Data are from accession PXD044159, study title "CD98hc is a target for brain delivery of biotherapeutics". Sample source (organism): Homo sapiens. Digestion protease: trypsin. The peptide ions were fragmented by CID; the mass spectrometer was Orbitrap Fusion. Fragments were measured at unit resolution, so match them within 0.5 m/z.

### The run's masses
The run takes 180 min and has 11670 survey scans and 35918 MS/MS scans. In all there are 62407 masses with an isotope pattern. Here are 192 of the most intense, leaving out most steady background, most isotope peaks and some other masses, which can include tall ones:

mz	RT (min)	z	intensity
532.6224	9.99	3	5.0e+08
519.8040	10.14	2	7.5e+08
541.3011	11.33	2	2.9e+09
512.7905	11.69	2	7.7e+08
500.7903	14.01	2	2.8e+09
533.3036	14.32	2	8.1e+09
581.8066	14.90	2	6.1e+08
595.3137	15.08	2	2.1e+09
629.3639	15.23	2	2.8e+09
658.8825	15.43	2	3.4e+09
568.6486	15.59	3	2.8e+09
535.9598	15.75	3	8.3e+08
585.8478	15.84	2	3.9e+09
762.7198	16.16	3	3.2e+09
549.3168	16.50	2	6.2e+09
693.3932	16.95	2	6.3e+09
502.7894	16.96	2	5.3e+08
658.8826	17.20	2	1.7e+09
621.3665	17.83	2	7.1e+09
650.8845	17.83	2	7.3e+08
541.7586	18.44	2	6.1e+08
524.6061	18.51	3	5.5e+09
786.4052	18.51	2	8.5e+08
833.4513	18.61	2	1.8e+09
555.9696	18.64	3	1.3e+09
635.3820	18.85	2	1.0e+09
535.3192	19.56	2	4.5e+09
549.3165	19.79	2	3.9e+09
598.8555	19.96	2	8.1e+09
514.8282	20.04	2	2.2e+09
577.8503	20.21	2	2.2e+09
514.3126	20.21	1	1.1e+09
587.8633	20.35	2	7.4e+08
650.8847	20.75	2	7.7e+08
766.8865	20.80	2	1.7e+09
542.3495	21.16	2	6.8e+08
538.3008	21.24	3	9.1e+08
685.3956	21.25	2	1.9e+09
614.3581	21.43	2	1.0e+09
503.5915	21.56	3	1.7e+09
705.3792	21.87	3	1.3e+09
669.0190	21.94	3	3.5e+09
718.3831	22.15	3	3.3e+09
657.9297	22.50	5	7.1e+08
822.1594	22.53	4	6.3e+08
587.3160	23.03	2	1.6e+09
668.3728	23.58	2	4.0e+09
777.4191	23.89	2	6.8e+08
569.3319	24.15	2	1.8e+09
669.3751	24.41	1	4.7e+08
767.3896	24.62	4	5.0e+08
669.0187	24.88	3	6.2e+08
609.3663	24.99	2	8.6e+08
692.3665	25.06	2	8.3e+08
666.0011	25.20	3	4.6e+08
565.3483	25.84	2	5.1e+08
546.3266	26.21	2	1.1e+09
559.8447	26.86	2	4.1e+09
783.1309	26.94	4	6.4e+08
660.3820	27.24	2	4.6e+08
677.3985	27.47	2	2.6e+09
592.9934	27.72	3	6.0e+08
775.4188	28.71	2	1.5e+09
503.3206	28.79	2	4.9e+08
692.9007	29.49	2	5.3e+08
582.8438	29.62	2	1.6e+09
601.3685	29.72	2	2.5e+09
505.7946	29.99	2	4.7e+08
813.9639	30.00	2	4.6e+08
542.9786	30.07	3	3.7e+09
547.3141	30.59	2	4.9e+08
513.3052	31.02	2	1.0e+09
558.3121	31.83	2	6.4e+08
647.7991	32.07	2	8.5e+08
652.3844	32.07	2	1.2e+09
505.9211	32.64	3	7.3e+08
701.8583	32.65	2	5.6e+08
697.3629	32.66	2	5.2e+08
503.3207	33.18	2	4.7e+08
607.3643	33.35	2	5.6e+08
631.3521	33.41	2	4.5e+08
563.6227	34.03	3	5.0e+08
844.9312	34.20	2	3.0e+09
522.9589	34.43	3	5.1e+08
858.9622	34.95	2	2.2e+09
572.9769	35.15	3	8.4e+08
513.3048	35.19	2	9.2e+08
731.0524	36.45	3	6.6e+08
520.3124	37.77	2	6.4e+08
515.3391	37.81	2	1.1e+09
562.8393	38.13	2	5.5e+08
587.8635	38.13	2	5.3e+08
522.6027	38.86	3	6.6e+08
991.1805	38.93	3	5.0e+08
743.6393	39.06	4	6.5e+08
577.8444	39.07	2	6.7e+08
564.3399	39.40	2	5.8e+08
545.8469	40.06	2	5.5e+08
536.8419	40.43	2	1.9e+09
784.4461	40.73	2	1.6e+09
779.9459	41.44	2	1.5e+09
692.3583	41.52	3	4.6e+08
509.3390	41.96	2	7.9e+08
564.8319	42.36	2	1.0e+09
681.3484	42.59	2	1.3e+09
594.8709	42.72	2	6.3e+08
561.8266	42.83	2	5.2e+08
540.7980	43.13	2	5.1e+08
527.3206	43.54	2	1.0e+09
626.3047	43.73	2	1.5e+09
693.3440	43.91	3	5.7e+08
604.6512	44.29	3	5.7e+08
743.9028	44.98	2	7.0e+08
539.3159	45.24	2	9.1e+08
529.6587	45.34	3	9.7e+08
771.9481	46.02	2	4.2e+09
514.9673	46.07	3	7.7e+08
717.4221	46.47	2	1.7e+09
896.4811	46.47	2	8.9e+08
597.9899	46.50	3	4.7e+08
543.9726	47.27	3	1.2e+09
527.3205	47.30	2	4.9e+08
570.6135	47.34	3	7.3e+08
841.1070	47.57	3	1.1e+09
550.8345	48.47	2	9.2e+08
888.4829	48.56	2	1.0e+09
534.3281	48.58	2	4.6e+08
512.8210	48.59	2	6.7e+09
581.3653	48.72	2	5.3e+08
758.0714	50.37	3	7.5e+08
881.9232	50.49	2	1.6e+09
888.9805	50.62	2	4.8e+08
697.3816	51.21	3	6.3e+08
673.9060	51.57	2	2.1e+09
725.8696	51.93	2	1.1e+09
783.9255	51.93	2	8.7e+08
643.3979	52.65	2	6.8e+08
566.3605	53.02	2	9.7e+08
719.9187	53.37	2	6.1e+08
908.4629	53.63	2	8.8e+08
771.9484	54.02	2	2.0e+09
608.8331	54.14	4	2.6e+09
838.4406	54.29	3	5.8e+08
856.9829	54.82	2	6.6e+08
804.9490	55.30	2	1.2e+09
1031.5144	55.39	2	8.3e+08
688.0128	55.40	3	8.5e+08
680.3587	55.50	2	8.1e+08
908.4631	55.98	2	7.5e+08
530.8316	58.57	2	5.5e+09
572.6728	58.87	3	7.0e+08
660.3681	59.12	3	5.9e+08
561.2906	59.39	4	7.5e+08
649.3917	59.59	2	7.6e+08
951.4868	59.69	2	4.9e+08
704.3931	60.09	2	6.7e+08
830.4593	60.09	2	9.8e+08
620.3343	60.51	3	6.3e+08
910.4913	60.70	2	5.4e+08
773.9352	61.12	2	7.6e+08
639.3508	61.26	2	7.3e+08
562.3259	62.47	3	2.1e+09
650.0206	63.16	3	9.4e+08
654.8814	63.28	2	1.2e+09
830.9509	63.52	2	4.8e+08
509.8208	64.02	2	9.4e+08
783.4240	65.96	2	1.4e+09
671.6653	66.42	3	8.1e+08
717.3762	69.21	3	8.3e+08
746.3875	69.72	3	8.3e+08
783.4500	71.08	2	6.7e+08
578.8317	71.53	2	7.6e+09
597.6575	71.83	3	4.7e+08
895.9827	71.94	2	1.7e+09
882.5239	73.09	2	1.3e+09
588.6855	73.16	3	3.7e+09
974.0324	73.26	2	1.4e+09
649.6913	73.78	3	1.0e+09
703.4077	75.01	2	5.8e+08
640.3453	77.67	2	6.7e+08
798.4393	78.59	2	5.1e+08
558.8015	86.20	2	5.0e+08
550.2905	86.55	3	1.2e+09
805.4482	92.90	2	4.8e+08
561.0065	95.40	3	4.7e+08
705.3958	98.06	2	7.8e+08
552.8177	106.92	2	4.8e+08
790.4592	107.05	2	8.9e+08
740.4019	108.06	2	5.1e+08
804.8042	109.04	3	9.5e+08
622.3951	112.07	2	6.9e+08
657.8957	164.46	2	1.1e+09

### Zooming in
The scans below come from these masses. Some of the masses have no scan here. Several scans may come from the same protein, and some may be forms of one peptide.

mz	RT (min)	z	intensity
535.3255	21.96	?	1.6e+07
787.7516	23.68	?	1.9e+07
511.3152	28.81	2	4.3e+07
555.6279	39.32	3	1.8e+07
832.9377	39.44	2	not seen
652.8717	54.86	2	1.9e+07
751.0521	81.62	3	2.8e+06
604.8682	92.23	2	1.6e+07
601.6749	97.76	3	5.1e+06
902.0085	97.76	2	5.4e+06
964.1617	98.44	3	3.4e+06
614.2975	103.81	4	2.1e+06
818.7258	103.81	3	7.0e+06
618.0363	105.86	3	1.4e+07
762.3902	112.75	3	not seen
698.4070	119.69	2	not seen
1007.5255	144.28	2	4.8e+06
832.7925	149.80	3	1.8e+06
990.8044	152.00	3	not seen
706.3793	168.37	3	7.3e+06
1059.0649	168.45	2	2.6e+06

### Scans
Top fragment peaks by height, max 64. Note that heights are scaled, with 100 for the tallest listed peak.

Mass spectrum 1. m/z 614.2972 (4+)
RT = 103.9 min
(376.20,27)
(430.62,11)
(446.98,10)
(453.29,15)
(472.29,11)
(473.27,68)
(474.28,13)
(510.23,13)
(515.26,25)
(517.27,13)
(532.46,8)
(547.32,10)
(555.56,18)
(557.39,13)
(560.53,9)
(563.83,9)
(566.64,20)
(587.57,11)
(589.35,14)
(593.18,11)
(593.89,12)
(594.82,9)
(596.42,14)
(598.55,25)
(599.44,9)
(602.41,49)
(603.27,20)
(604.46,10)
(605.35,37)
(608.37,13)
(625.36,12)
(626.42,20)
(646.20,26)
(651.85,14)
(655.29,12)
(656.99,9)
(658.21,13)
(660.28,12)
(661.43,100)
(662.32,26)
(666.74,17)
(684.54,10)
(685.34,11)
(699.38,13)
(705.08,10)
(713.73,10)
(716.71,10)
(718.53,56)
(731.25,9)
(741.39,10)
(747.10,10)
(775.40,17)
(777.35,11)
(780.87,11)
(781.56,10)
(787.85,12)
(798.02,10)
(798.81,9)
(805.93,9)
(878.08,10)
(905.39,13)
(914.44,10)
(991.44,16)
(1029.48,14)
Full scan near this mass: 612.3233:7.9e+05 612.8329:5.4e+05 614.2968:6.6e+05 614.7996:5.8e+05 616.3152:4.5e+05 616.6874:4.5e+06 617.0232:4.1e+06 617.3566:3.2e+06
Annotation: {"y1 +K(tmt)": 376.20, "y2 +P": 473.27, "y4 +PE": 699.38, "y9²⁺": 666.74, "y10²⁺ +C(cam)": 747.10, "y11²⁺ +G": 775.40, "b2 +(tmt)-WT": 517.27, "b4 +PY": 777.35, "b5 +Q": 905.39, "b8²⁺ +GC(cam)E": 626.42, "b10²⁺ +AL": 718.53, "b14²⁺": 991.44, "y3 or y8²⁺": 602.41, "y2 isotope": 474.28}
Best candidate: (tmt)-WTPYQGC(cam)EALC(cam)C(cam)PEPK(tmt) [confident]

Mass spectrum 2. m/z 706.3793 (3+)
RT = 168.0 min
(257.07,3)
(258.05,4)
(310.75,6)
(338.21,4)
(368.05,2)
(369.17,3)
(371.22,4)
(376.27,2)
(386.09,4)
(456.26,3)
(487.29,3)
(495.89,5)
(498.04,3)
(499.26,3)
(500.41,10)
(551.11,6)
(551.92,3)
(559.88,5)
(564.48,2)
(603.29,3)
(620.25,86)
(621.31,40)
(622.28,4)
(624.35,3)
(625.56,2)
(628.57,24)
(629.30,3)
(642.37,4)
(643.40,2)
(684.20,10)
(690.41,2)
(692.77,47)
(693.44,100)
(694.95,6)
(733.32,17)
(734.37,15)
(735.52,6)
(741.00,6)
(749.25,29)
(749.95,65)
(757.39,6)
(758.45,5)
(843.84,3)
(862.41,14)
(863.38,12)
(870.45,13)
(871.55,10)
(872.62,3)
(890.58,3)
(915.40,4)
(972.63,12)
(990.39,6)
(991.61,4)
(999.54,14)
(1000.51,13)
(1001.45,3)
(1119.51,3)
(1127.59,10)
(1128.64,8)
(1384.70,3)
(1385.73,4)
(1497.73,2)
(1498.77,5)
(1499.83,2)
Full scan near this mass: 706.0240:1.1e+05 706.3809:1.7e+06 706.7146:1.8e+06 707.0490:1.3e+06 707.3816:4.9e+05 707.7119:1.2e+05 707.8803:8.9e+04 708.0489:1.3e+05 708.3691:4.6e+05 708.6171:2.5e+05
Annotation: {"y2 +YR": 338.21, "y5 +PAN": 620.25, "y5²⁺": 310.75, "y6 +L": 733.32, "y7 +E": 862.41, "y8 +Q": 990.39, "y8²⁺": 495.89, "y9²⁺ +Q": 559.88, "b2 +(tmt)-LL": 456.26, "b3 +W": 642.37, "b4 +D": 757.39, "b5 +L": 870.45, "b6 +E": 999.54, "b6²⁺": 500.41, "b7 +Q": 1127.59, "b7²⁺": 564.48, "b8²⁺ +Q": 628.57, "b9 +E": 1384.70, "b9²⁺": 692.77, "b10 +L": 1497.73, "b10²⁺": 749.25, "b13²⁺ +PAN": 890.58, "y5-NH3": 603.29, "b9-H2O²⁺ or b9-NH3²⁺": 684.20, "y5 isotope": 621.31, "b7 isotope": 1128.64}
Best candidate: (tmt)-LLWDLEQQELPANYR [confident]

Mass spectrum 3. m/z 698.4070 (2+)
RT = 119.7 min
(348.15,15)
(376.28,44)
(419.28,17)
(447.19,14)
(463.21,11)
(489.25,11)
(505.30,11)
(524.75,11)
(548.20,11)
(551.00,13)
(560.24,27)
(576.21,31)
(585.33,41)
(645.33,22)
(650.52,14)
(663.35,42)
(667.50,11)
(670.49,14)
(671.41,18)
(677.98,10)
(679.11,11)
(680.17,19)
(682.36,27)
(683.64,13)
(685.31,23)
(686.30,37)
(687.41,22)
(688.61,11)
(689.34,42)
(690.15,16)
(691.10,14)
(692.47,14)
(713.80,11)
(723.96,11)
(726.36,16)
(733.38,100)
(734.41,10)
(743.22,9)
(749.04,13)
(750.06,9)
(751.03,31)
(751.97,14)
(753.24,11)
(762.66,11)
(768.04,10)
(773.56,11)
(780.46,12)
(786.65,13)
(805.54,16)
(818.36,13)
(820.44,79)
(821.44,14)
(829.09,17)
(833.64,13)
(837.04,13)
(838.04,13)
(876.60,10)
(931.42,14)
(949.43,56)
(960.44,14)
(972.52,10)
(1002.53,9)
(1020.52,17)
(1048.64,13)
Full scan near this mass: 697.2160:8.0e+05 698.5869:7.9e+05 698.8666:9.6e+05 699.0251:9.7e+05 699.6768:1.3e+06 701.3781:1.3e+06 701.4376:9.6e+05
Annotation: {"y1 +K(tmt)": 376.28, "y2 +L": 489.25, "y4 +PF": 733.38, "y5 +S": 820.44, "y6 +E": 949.43, "y7 +V": 1048.64, "y7²⁺": 524.75, "y8²⁺ +A": 560.24, "b3 +YLA": 348.15, "b4 +V": 447.19, "b5 +E": 576.21, "b6 +S": 663.35, "b9 +PFL": 1020.52, "b6-H2O": 645.33, "b9-H2O": 1002.53, "a4": 419.28, "prec-H2O²⁺": 689.34, "y4 isotope": 734.41, "y5 isotope": 821.44}
Best candidate: YLAVESPFLK(tmt) [confident]

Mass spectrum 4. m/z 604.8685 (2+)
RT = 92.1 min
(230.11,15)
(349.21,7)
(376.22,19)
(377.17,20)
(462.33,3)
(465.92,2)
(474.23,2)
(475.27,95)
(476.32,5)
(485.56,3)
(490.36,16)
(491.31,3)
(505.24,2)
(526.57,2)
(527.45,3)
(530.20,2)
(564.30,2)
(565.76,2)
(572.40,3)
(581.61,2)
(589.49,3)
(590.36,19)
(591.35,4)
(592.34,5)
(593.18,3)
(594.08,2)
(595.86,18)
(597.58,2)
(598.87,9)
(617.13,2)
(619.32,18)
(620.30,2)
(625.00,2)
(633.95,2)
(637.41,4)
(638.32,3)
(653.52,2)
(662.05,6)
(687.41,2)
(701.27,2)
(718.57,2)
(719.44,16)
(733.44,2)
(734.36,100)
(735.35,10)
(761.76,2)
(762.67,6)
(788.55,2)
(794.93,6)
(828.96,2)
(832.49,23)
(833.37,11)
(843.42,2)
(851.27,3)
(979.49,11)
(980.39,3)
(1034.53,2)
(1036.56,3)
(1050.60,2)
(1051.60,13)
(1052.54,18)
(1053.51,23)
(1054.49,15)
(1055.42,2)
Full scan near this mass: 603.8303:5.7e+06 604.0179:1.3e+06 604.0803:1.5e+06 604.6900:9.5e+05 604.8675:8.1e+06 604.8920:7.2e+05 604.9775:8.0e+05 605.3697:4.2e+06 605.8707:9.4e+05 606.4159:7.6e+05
Annotation: {"y4": 462.33, "y7 +TLR": 832.49, "b1 +(tmt)-F": 377.17, "b7": 1034.53, "a1": 349.21, "a4": 719.44, "prec-H2O²⁺": 595.86, "y7 isotope": 833.37}
Best candidate: (tmt)-FTLRSSLR [possible]

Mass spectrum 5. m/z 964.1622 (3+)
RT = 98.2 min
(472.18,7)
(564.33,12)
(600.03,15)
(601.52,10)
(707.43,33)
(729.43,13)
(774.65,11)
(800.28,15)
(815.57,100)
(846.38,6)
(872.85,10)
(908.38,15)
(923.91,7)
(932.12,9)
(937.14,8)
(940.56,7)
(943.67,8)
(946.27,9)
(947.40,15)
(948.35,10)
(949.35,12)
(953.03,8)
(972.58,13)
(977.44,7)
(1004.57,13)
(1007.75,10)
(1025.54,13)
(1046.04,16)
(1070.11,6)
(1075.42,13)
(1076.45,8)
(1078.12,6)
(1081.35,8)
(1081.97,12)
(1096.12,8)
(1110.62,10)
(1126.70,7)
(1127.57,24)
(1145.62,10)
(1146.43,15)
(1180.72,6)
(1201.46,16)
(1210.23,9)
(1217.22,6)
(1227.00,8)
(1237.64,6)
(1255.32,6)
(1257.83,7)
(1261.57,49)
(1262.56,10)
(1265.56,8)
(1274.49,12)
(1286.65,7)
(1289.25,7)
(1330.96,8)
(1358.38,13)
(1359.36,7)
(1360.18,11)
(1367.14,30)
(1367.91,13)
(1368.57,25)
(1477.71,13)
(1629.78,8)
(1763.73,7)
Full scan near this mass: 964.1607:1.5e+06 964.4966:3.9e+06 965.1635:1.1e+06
Annotation: {"y3 +PQK(tmt)": 601.52, "y7": 1127.57, "y7²⁺": 564.33, "y11²⁺": 707.43, "y13 +SE": 1629.78, "y13²⁺": 815.57, "y14²⁺ +D": 872.85, "y15²⁺ +A": 908.38, "y17²⁺ +GA": 972.58, "y18²⁺ +F": 1046.04, "y19²⁺ +A": 1081.97, "y21²⁺ +QE": 1210.23, "y22²⁺ +E": 1274.49, "b4": 729.43, "b5 +A": 800.28, "b6 +F": 947.40, "b7 +G": 1004.57, "b8 +A": 1075.42, "b9 +A": 1146.43, "b10 +D": 1261.57, "b12 +SE": 1477.71, "b16": 1763.73, "b20²⁺": 1145.62, "b22²⁺ +PQ": 1257.83, "y7-NH3": 1110.62, "y8-H2O": 1180.72, "y9-H2O": 1237.64, "y22-H2O²⁺": 1265.56, "y5 or y16²⁺": 943.67, "b6 isotope": 948.35, "b8 isotope": 1076.45, "b10 isotope": 1262.56}
Best candidate: (tmt)-LEQEAFGAADSEGTGAPSWRPQK(tmt) [confident]

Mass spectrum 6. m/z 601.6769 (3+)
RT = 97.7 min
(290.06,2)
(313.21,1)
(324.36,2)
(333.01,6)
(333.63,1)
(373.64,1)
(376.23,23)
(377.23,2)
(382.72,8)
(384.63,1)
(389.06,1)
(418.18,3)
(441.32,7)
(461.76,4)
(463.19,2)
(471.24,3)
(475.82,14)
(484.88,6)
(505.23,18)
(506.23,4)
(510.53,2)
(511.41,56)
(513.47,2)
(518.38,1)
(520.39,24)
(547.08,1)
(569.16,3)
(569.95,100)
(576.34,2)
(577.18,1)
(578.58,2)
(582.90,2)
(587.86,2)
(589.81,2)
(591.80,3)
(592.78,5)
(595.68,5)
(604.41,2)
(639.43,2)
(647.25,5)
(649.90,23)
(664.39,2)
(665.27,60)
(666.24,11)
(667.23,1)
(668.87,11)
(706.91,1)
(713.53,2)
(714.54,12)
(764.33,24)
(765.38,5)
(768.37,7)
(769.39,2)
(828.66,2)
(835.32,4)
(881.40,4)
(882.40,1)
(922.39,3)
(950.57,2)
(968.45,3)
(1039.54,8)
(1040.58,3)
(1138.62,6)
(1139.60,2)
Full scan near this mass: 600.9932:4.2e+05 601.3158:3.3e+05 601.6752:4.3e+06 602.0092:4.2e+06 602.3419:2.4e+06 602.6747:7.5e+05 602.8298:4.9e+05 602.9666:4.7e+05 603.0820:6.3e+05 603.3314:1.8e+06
Annotation: {"y1 +K(tmt)": 376.23, "y2 +E": 505.23, "y3 +C(cam)": 665.27, "y4 +V": 764.33, "y4²⁺": 382.72, "y5 +A": 835.32, "y5²⁺": 418.18, "y6 +S": 922.39, "y6²⁺": 461.76, "b3 +(tmt)-GLA": 471.24, "b6 +PAE": 768.37, "b7 +I": 881.40, "b7²⁺": 441.32, "b8 +S": 968.45, "b8²⁺": 484.88, "b9 +A": 1039.54, "b9²⁺": 520.39, "b10 +V": 1138.62, "b10²⁺": 569.95, "b11²⁺ +C(cam)": 649.90, "b12²⁺ +E": 714.54, "y3-H2O": 647.25, "b8-H2O²⁺": 475.82, "b9-H2O²⁺": 511.41, "y1 isotope": 377.23, "y2 isotope": 506.23, "y3 isotope": 666.24, "y4 isotope": 765.38, "b6 isotope": 769.39, "b7 isotope": 882.40, "b9 isotope": 1040.58, "b10 isotope": 1139.60}
Best candidate: (tmt)-GLAPAEISAVC(cam)EK(tmt) [confident]

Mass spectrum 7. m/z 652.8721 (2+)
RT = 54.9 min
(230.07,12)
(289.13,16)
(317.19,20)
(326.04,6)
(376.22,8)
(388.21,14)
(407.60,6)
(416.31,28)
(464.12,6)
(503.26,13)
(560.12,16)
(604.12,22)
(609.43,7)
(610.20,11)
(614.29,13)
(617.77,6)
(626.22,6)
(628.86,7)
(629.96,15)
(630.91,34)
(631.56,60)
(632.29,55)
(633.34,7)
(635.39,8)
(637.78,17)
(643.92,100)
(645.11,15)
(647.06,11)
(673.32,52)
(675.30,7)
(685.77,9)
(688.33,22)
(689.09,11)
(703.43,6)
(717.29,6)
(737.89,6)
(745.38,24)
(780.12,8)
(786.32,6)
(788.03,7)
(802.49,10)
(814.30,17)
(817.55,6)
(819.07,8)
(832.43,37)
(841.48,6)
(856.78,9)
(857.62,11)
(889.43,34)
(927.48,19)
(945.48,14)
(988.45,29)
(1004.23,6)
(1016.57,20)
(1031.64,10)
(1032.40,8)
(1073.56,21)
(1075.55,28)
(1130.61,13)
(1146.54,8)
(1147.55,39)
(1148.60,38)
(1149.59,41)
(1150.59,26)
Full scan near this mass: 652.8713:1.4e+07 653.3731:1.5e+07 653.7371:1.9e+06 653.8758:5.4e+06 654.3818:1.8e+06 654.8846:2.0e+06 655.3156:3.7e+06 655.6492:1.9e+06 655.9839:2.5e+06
Annotation: {"y6": 673.32, "y7 +E": 802.49, "y8 +S": 889.43, "y9 +V": 988.45, "b1 +(tmt)-S": 317.19, "b2 +V": 416.31, "b3 +S": 503.26, "b4 +E": 632.29, "b5 +L": 745.38, "b6 +S": 832.43, "b7 +L": 945.48, "b8 +Q": 1073.56, "b9 +G": 1130.61, "b4-H2O": 614.29, "b7-H2O": 927.48, "a1": 289.13, "a2": 388.21, "prec-H2O²⁺": 643.92, "b4 isotope": 633.34}
Best candidate: (tmt)-SVSELSLQGR [confident]

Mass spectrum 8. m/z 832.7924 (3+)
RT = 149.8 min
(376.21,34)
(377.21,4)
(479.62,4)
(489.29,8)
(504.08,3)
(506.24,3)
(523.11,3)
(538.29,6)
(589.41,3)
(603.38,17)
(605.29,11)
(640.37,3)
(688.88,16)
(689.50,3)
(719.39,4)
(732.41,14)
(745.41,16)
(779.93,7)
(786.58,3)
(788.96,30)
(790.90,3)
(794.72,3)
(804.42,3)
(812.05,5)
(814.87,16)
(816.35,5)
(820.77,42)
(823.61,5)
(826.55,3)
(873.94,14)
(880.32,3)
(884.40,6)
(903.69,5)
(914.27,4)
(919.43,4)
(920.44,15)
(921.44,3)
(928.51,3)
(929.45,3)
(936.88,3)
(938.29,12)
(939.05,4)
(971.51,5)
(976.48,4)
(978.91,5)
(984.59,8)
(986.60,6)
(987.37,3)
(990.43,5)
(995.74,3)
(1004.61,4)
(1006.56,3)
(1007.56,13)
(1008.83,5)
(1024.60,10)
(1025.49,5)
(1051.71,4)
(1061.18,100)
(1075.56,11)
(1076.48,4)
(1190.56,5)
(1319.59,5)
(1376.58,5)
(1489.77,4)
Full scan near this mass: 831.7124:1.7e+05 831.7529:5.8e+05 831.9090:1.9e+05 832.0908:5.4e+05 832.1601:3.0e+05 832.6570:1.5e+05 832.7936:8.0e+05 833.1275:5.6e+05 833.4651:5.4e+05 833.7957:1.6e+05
Annotation: {"y1 +K(tmt)": 376.21, "y2 +L": 489.29, "y3 +N": 603.38, "y4 +E": 732.41, "y6 +ST": 920.44, "y7 +S": 1007.56, "y9²⁺ +GL": 589.41, "b2 +(tmt)-YL": 506.24, "b3 +V": 605.29, "b5 +GG": 719.39, "b7 +LS": 919.43, "b8 +G": 976.48, "b9 +V": 1075.56, "b10 +D": 1190.56, "b11 +E": 1319.59, "b12 +G": 1376.58, "b12²⁺": 688.88, "b13 +L": 1489.77, "b13²⁺": 745.41, "b14²⁺ +S": 788.96, "b18²⁺": 1004.61, "b19²⁺ +L": 1061.18, "y5-NH3": 816.35, "y7-NH3": 990.43, "b16-H2O²⁺": 873.94, "a6": 804.42, "b17-H2O²⁺ or y17-NH3²⁺": 938.29, "y1 isotope": 377.21, "y6 isotope": 921.44, "b9 isotope": 1076.48}
Best candidate: (tmt)-YLVGGLSGVDEGLSSTENLK(tmt) [confident]

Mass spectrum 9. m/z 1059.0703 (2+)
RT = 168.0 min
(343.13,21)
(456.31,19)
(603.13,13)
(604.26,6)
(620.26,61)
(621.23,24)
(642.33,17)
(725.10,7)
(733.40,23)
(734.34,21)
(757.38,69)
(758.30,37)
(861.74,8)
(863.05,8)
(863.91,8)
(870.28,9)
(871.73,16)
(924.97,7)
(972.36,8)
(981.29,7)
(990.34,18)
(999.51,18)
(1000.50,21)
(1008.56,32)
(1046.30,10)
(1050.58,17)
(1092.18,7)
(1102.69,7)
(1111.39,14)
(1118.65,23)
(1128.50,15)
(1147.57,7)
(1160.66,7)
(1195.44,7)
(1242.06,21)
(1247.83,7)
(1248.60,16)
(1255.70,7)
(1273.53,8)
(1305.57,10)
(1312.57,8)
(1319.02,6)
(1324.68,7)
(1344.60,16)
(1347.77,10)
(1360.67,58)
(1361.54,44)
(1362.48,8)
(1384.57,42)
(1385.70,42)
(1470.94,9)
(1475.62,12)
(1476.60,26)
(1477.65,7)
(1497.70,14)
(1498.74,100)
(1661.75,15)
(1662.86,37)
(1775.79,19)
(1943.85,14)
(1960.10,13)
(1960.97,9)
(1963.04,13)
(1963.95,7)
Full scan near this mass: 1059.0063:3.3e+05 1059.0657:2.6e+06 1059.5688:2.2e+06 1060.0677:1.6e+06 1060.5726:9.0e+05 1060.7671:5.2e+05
The same neutral mass as scan 2, at another charge and at about the same time. Shared peaks include scan 2's b3, b4, b6, b9, b10, y5, y6 and y8.
Annotation: {"y5": 620.26, "y6 +L": 733.40, "y8 +QE": 990.34, "y9 +Q": 1118.65, "y11 +LE": 1360.67, "y12 +D": 1475.62, "y13 +W": 1661.75, "b1 +(tmt)-L": 343.13, "b2 +L": 456.31, "b3 +W": 642.33, "b4 +D": 757.38, "b6 +LE": 999.51, "b8 +QQ": 1255.70, "b9 +E": 1384.57, "b10 +L": 1497.70, "y8-H2O": 972.36, "y5 isotope": 621.23, "b4 isotope": 758.30, "y11 isotope": 1361.54, "b9 isotope": 1385.70}
Best candidate: (tmt)-LLWDLEQQELPANYR [confident]

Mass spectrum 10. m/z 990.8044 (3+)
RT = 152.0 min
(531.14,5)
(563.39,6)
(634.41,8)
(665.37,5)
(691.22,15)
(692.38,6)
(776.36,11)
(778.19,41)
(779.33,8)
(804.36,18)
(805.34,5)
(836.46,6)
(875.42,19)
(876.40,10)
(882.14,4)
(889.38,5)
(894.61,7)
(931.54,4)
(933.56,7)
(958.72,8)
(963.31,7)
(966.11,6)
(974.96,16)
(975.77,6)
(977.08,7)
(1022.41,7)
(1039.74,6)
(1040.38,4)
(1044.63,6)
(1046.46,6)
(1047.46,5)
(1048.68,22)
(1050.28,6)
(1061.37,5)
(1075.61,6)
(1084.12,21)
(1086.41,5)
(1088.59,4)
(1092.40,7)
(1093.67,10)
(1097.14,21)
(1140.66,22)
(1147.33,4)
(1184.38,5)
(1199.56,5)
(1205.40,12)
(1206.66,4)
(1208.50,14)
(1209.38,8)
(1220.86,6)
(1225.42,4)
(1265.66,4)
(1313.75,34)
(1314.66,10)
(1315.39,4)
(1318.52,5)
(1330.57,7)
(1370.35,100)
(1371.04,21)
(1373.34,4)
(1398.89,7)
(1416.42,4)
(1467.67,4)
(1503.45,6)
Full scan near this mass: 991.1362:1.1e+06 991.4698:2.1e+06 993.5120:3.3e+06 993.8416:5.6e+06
Annotation: {"y5": 531.14, "y6 +C(cam)": 691.22, "y7 +L": 804.36, "y9 +FA": 1022.41, "y10 +A": 1093.67, "y11 +D": 1208.50, "y13 +C(cam)V": 1467.67, "y14²⁺ +S": 778.19, "y22²⁺": 1097.14, "b3 +(tmt)-YGL": 563.39, "b4 +A": 634.41, "b10": 1046.46, "b19²⁺": 974.96, "b21²⁺ +FA": 1084.12, "b25²⁺": 1313.75, "b26²⁺ +L": 1370.35, "y8 or b7": 875.42, "b20²⁺ or y21²⁺": 1048.68, "b22²⁺ or y23²⁺": 1140.66, "y6 isotope": 692.38, "y7 isotope": 805.34, "b10 isotope": 1047.46, "y11 isotope": 1209.38}
Best candidate: (tmt)-YGLAGSPGGGPGESSC(cam)VDAFALC(cam)DALGR [probable]

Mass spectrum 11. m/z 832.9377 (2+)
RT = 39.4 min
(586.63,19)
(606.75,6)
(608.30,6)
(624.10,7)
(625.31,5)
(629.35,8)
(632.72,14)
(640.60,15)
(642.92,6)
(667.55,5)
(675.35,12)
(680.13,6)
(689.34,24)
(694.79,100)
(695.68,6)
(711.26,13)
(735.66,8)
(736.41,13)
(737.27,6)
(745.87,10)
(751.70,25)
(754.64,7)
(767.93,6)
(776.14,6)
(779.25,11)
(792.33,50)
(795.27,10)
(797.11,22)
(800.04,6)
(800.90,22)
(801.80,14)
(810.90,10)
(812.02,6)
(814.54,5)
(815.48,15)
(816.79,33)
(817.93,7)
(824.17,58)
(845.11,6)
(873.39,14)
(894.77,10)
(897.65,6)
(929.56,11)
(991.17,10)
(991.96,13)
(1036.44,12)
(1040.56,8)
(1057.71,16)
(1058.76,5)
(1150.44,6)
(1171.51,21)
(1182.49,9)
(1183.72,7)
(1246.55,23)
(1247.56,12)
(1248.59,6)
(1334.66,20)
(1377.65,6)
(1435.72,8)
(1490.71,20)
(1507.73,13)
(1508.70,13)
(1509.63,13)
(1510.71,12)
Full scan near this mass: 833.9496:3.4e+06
Annotation: {"y5": 629.35, "y6 +Y": 792.33, "y7 +H": 929.56, "y9 +NQ": 1171.51, "y10 +Y": 1334.66, "b3 +(tmt)-TYN": 608.30, "b4 +Q": 736.41, "b5 +H": 873.39, "b6 +Y": 1036.44, "b7 +N": 1150.44, "b8²⁺ +N": 632.72, "b9 +L": 1377.65, "b9²⁺": 689.34, "b10 +L": 1490.71, "b10²⁺": 745.87, "b8-H2O": 1246.55, "prec-H2O²⁺": 824.17, "b4 isotope": 737.27}
Best candidate: (tmt)-TYNQHYNNLLR [confident]

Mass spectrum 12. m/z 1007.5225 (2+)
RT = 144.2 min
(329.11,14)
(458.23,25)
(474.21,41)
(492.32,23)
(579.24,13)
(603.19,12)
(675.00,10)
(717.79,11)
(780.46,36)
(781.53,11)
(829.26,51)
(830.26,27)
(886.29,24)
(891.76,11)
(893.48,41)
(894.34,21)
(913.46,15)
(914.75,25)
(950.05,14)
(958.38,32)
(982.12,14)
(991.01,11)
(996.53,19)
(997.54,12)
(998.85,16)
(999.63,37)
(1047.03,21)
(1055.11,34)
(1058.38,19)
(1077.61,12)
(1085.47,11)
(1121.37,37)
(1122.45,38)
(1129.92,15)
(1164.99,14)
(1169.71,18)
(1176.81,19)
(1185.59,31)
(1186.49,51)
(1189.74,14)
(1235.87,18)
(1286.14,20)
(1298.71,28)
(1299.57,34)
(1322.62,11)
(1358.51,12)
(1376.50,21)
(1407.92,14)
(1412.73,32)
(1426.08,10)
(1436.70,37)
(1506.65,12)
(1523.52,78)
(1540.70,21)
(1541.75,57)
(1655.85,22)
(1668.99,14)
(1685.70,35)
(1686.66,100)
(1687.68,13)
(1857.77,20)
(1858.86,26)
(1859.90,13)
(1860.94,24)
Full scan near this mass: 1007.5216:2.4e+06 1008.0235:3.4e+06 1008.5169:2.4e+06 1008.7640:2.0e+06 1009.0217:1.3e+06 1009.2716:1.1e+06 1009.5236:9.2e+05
Annotation: {"y4": 474.21, "y5 +E": 603.19, "y7 +LL": 829.26, "y8 +E": 958.38, "y9 +Y": 1121.37, "y14": 1685.70, "b1 +(tmt)-V": 329.11, "b2 +Y": 492.32, "b3 +S": 579.24, "b5 +NS": 780.46, "b6 +I": 893.48, "b8 +YE": 1185.59, "b9 +L": 1298.71, "b11 +LE": 1540.70, "b5 isotope": 781.53, "y7 isotope": 830.26, "b6 isotope": 894.34}
Best candidate: (tmt)-VYSNSIYELLENGQR [confident]

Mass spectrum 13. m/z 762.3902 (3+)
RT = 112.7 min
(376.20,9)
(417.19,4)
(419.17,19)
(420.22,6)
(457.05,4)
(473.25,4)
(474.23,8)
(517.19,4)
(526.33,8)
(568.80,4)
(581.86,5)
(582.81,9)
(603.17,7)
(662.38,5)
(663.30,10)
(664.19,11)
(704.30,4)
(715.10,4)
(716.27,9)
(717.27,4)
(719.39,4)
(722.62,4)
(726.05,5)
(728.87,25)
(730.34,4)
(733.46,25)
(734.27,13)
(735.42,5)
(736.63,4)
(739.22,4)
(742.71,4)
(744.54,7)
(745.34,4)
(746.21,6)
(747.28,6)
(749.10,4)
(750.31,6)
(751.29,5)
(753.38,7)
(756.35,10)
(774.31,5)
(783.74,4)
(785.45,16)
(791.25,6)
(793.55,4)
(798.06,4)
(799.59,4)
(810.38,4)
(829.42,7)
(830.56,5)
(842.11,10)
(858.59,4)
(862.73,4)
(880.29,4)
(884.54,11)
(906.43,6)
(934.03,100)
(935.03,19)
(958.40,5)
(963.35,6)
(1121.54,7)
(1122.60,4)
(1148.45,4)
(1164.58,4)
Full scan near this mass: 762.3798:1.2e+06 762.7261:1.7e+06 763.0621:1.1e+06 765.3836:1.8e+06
Compared with scan 12, this peptide measures about 271.12 Da heavier. The peaks in common include that scan's y4, y5, y7, y8 and y9. Moved by the same mass: that scan's b6 to 1164.58 (b8 here).
Annotation: {"y4": 474.23, "y5 +E": 603.17, "y6 +L": 716.27, "y7 +L": 829.42, "y8 +E": 958.40, "y9 +Y": 1121.54, "b8": 1164.58, "b8²⁺": 582.81, "b9²⁺ +Y": 664.19, "b10²⁺ +E": 728.87, "b11²⁺ +L": 785.45, "b12²⁺ +L": 842.11, "b13²⁺ +E": 906.43, "a2": 473.25, "prec-H2O³⁺": 756.35, "y6 isotope": 717.27, "y7 isotope": 830.56, "y9 isotope": 1122.60}
Best candidate: (tmt)-DRVYSNSIYELLENGQR [probable]

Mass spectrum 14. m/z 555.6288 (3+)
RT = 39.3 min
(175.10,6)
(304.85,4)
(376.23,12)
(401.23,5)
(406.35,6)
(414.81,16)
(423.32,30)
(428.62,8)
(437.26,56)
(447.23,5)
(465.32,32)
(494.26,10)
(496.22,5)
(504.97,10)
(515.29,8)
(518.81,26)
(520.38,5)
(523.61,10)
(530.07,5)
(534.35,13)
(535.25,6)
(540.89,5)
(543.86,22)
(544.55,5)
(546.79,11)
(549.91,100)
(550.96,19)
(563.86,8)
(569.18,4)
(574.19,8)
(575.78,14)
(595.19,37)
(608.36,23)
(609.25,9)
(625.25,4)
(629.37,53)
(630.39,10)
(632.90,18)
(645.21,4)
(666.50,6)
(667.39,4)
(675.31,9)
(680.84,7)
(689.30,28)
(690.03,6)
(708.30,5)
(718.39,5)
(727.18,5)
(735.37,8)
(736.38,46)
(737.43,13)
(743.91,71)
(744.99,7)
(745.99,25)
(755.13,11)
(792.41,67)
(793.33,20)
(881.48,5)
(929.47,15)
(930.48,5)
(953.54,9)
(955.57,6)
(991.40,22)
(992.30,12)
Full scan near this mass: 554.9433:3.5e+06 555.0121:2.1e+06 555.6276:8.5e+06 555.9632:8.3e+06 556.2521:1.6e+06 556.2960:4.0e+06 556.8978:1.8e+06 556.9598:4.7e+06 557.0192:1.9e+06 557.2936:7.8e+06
Same neutral mass as scan 11, at another charge and at about the same time. Shared peaks include scan 11's b3, b4, b8²⁺, b9²⁺, b10²⁺, y5, y6 and y7.
Annotation: {"y1 +R": 175.10, "y3 +LL": 401.23, "y4 +N": 515.29, "y5 +N": 629.37, "y6 +Y": 792.41, "y7 +H": 929.47, "y7²⁺": 465.32, "b2 +(tmt)-TY": 494.26, "b3 +N": 608.36, "b4 +Q": 736.38, "b5²⁺ +H": 437.26, "b6²⁺ +Y": 518.81, "b7²⁺ +N": 575.78, "b8²⁺ +N": 632.90, "b9²⁺ +L": 689.30, "b10²⁺ +L": 745.99, "b4-H2O": 718.39, "prec-H2O³⁺": 549.91, "b3 isotope": 609.25, "y5 isotope": 630.39, "b4 isotope": 737.43, "y6 isotope": 793.33, "y7 isotope": 930.48}
Best candidate: (tmt)-TYNQHYNNLLR [confident]

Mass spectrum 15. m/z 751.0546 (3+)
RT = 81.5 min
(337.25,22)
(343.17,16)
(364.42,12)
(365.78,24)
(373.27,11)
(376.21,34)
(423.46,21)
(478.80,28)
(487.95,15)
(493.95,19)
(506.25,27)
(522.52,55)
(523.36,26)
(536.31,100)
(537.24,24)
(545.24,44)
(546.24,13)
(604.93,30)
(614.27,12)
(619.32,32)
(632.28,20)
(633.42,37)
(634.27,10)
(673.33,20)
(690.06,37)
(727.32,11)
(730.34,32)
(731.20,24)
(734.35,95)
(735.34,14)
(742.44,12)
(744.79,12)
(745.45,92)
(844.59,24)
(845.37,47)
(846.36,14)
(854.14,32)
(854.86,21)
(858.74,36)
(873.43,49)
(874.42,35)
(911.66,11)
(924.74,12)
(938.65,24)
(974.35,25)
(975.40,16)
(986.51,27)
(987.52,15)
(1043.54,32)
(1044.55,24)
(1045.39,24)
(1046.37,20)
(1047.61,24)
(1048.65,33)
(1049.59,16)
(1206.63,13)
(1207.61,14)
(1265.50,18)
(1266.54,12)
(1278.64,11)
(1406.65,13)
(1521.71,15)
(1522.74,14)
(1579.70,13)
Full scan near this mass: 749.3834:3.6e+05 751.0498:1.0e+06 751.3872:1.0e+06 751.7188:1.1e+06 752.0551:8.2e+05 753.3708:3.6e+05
Annotation: {"y1 +K(tmt)": 376.21, "y2 +C(cam)": 536.31, "y3 +H": 673.33, "y3²⁺": 337.25, "y4 +G": 730.34, "y4²⁺": 365.78, "y5 +D": 845.37, "y6 +E": 974.35, "y6²⁺": 487.95, "y7 +A": 1045.39, "y8²⁺ +Y": 604.93, "y9 +G": 1265.50, "y9²⁺": 633.42, "y10²⁺ +L": 690.06, "y13²⁺ +SLQ": 854.14, "y14²⁺ +D": 911.66, "b3 +(tmt)-SID": 545.24, "b4 +S": 632.28, "b5²⁺ +L": 373.27, "b6 +Q": 873.43, "b7 +L": 986.51, "b8 +G": 1043.54, "b8²⁺": 522.52, "b9 +Y": 1206.63, "b11 +AE": 1406.65, "b12 +D": 1521.71, "b14²⁺ +GH": 858.74, "b15²⁺ +C(cam)": 938.65, "b4-H2O": 614.27, "b5-H2O": 727.32, "y2 isotope": 537.24, "b3 isotope": 546.24, "y5 isotope": 846.36, "b6 isotope": 874.42, "y6 isotope": 975.40, "b7 isotope": 987.52, "b8 isotope": 1044.55, "y7 isotope": 1046.37, "y9 isotope": 1266.54, "b12 isotope": 1522.74}
Best candidate: (tmt)-SIDSLQLGYAEDGHC(cam)K(tmt) [confident]

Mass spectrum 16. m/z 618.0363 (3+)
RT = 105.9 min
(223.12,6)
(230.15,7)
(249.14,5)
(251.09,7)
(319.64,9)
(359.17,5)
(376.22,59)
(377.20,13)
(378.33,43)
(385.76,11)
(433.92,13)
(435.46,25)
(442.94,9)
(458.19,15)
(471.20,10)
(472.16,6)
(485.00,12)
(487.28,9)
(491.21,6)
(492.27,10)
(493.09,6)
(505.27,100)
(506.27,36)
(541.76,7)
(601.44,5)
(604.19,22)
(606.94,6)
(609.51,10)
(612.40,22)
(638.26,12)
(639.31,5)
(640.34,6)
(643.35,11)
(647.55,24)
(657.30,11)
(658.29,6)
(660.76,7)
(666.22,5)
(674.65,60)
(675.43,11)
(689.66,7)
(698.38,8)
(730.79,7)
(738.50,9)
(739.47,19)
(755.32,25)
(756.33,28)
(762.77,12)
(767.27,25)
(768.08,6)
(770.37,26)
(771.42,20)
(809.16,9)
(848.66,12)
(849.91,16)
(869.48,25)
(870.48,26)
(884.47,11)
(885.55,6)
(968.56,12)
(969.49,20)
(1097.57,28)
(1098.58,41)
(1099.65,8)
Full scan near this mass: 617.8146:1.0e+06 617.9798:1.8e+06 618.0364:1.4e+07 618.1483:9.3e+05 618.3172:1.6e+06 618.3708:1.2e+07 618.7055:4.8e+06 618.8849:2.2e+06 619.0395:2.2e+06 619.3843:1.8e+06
Annotation: {"y1 +K(tmt)": 376.22, "y2 +E": 505.27, "y4²⁺ +HI": 378.33, "y5 +E": 884.47, "y5²⁺": 442.94, "y6²⁺ +V": 492.27, "y7²⁺ +V": 541.76, "y10²⁺ +QAL": 698.38, "b2 +(tmt)-LD": 458.19, "b4 +QA": 657.30, "b5 +L": 770.37, "b6 +V": 869.48, "b6²⁺": 435.46, "b7 +V": 968.56, "b7²⁺": 485.00, "b8 +E": 1097.57, "b10²⁺ +HI": 674.65, "y1-NH3": 359.17, "y2-H2O": 487.28, "b4-NH3": 640.34, "y4 or y11²⁺": 755.32, "y1 isotope": 377.20, "y2 isotope": 506.27, "b4 isotope": 658.29, "y5 isotope": 885.55}
Best candidate: (tmt)-LDQALVVEHIEK(tmt) [confident]

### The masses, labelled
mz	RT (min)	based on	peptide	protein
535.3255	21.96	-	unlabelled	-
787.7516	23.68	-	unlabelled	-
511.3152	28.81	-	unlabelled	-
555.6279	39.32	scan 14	(tmt)-TYNQHYNNLLR	STING1
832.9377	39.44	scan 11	(tmt)-TYNQHYNNLLR	STING1
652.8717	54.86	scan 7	(tmt)-SVSELSLQGR	RASIP1
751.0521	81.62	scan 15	(tmt)-SIDSLQLGYAEDGHC(cam)K(tmt)	CPT1A
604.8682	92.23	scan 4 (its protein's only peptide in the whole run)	(tmt)-FTLRSSLR (only a guess)	ZBTB2, if the peptide is right (rests on one peptide)
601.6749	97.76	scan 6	(tmt)-GLAPAEISAVC(cam)EK(tmt)	STING1
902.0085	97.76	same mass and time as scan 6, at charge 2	(tmt)-GLAPAEISAVC(cam)EK(tmt)	STING1
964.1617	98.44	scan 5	(tmt)-LEQEAFGAADSEGTGAPSWRPQK(tmt)	RASIP1
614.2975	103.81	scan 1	(tmt)-WTPYQGC(cam)EALC(cam)C(cam)PEPK(tmt)	C4BPA
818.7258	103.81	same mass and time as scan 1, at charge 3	(tmt)-WTPYQGC(cam)EALC(cam)C(cam)PEPK(tmt)	C4BPA
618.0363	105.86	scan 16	(tmt)-LDQALVVEHIEK(tmt)	RASGRP2
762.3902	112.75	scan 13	(tmt)-DRVYSNSIYELLENGQR	STING1
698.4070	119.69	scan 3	YLAVESPFLK(tmt)	CPT1A
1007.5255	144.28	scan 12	(tmt)-VYSNSIYELLENGQR	STING1
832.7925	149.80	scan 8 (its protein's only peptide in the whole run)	(tmt)-YLVGGLSGVDEGLSSTENLK(tmt)	TEX10 (rests on one peptide)
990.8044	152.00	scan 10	(tmt)-YGLAGSPGGGPGESSC(cam)VDAFALC(cam)DALGR	RASIP1
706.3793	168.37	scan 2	(tmt)-LLWDLEQQELPANYR	RASIP1
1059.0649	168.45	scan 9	(tmt)-LLWDLEQQELPANYR	RASIP1

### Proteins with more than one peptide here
- Scans 2, 5, 7, 9 and 10: 4 peptides of Ras-interacting protein 1 (RASIP1, Q5U651). These scans cover residues 183-210, 263-285, 326-335 and 940-954 of its 963 residues.
- Scans 3 and 15: 2 peptides of Carnitine O-palmitoyltransferase 1, liver isoform (CPT1A, P50416). These scans cover residues 490-505 and 666-675 of its 773 residues.
- Scans 6, 11, 12, 13 and 14: 4 peptides of Stimulator of interferon genes protein (STING1, Q86WV6). These scans cover residues 138-150, 181-191 and 237-253 of its 379 residues.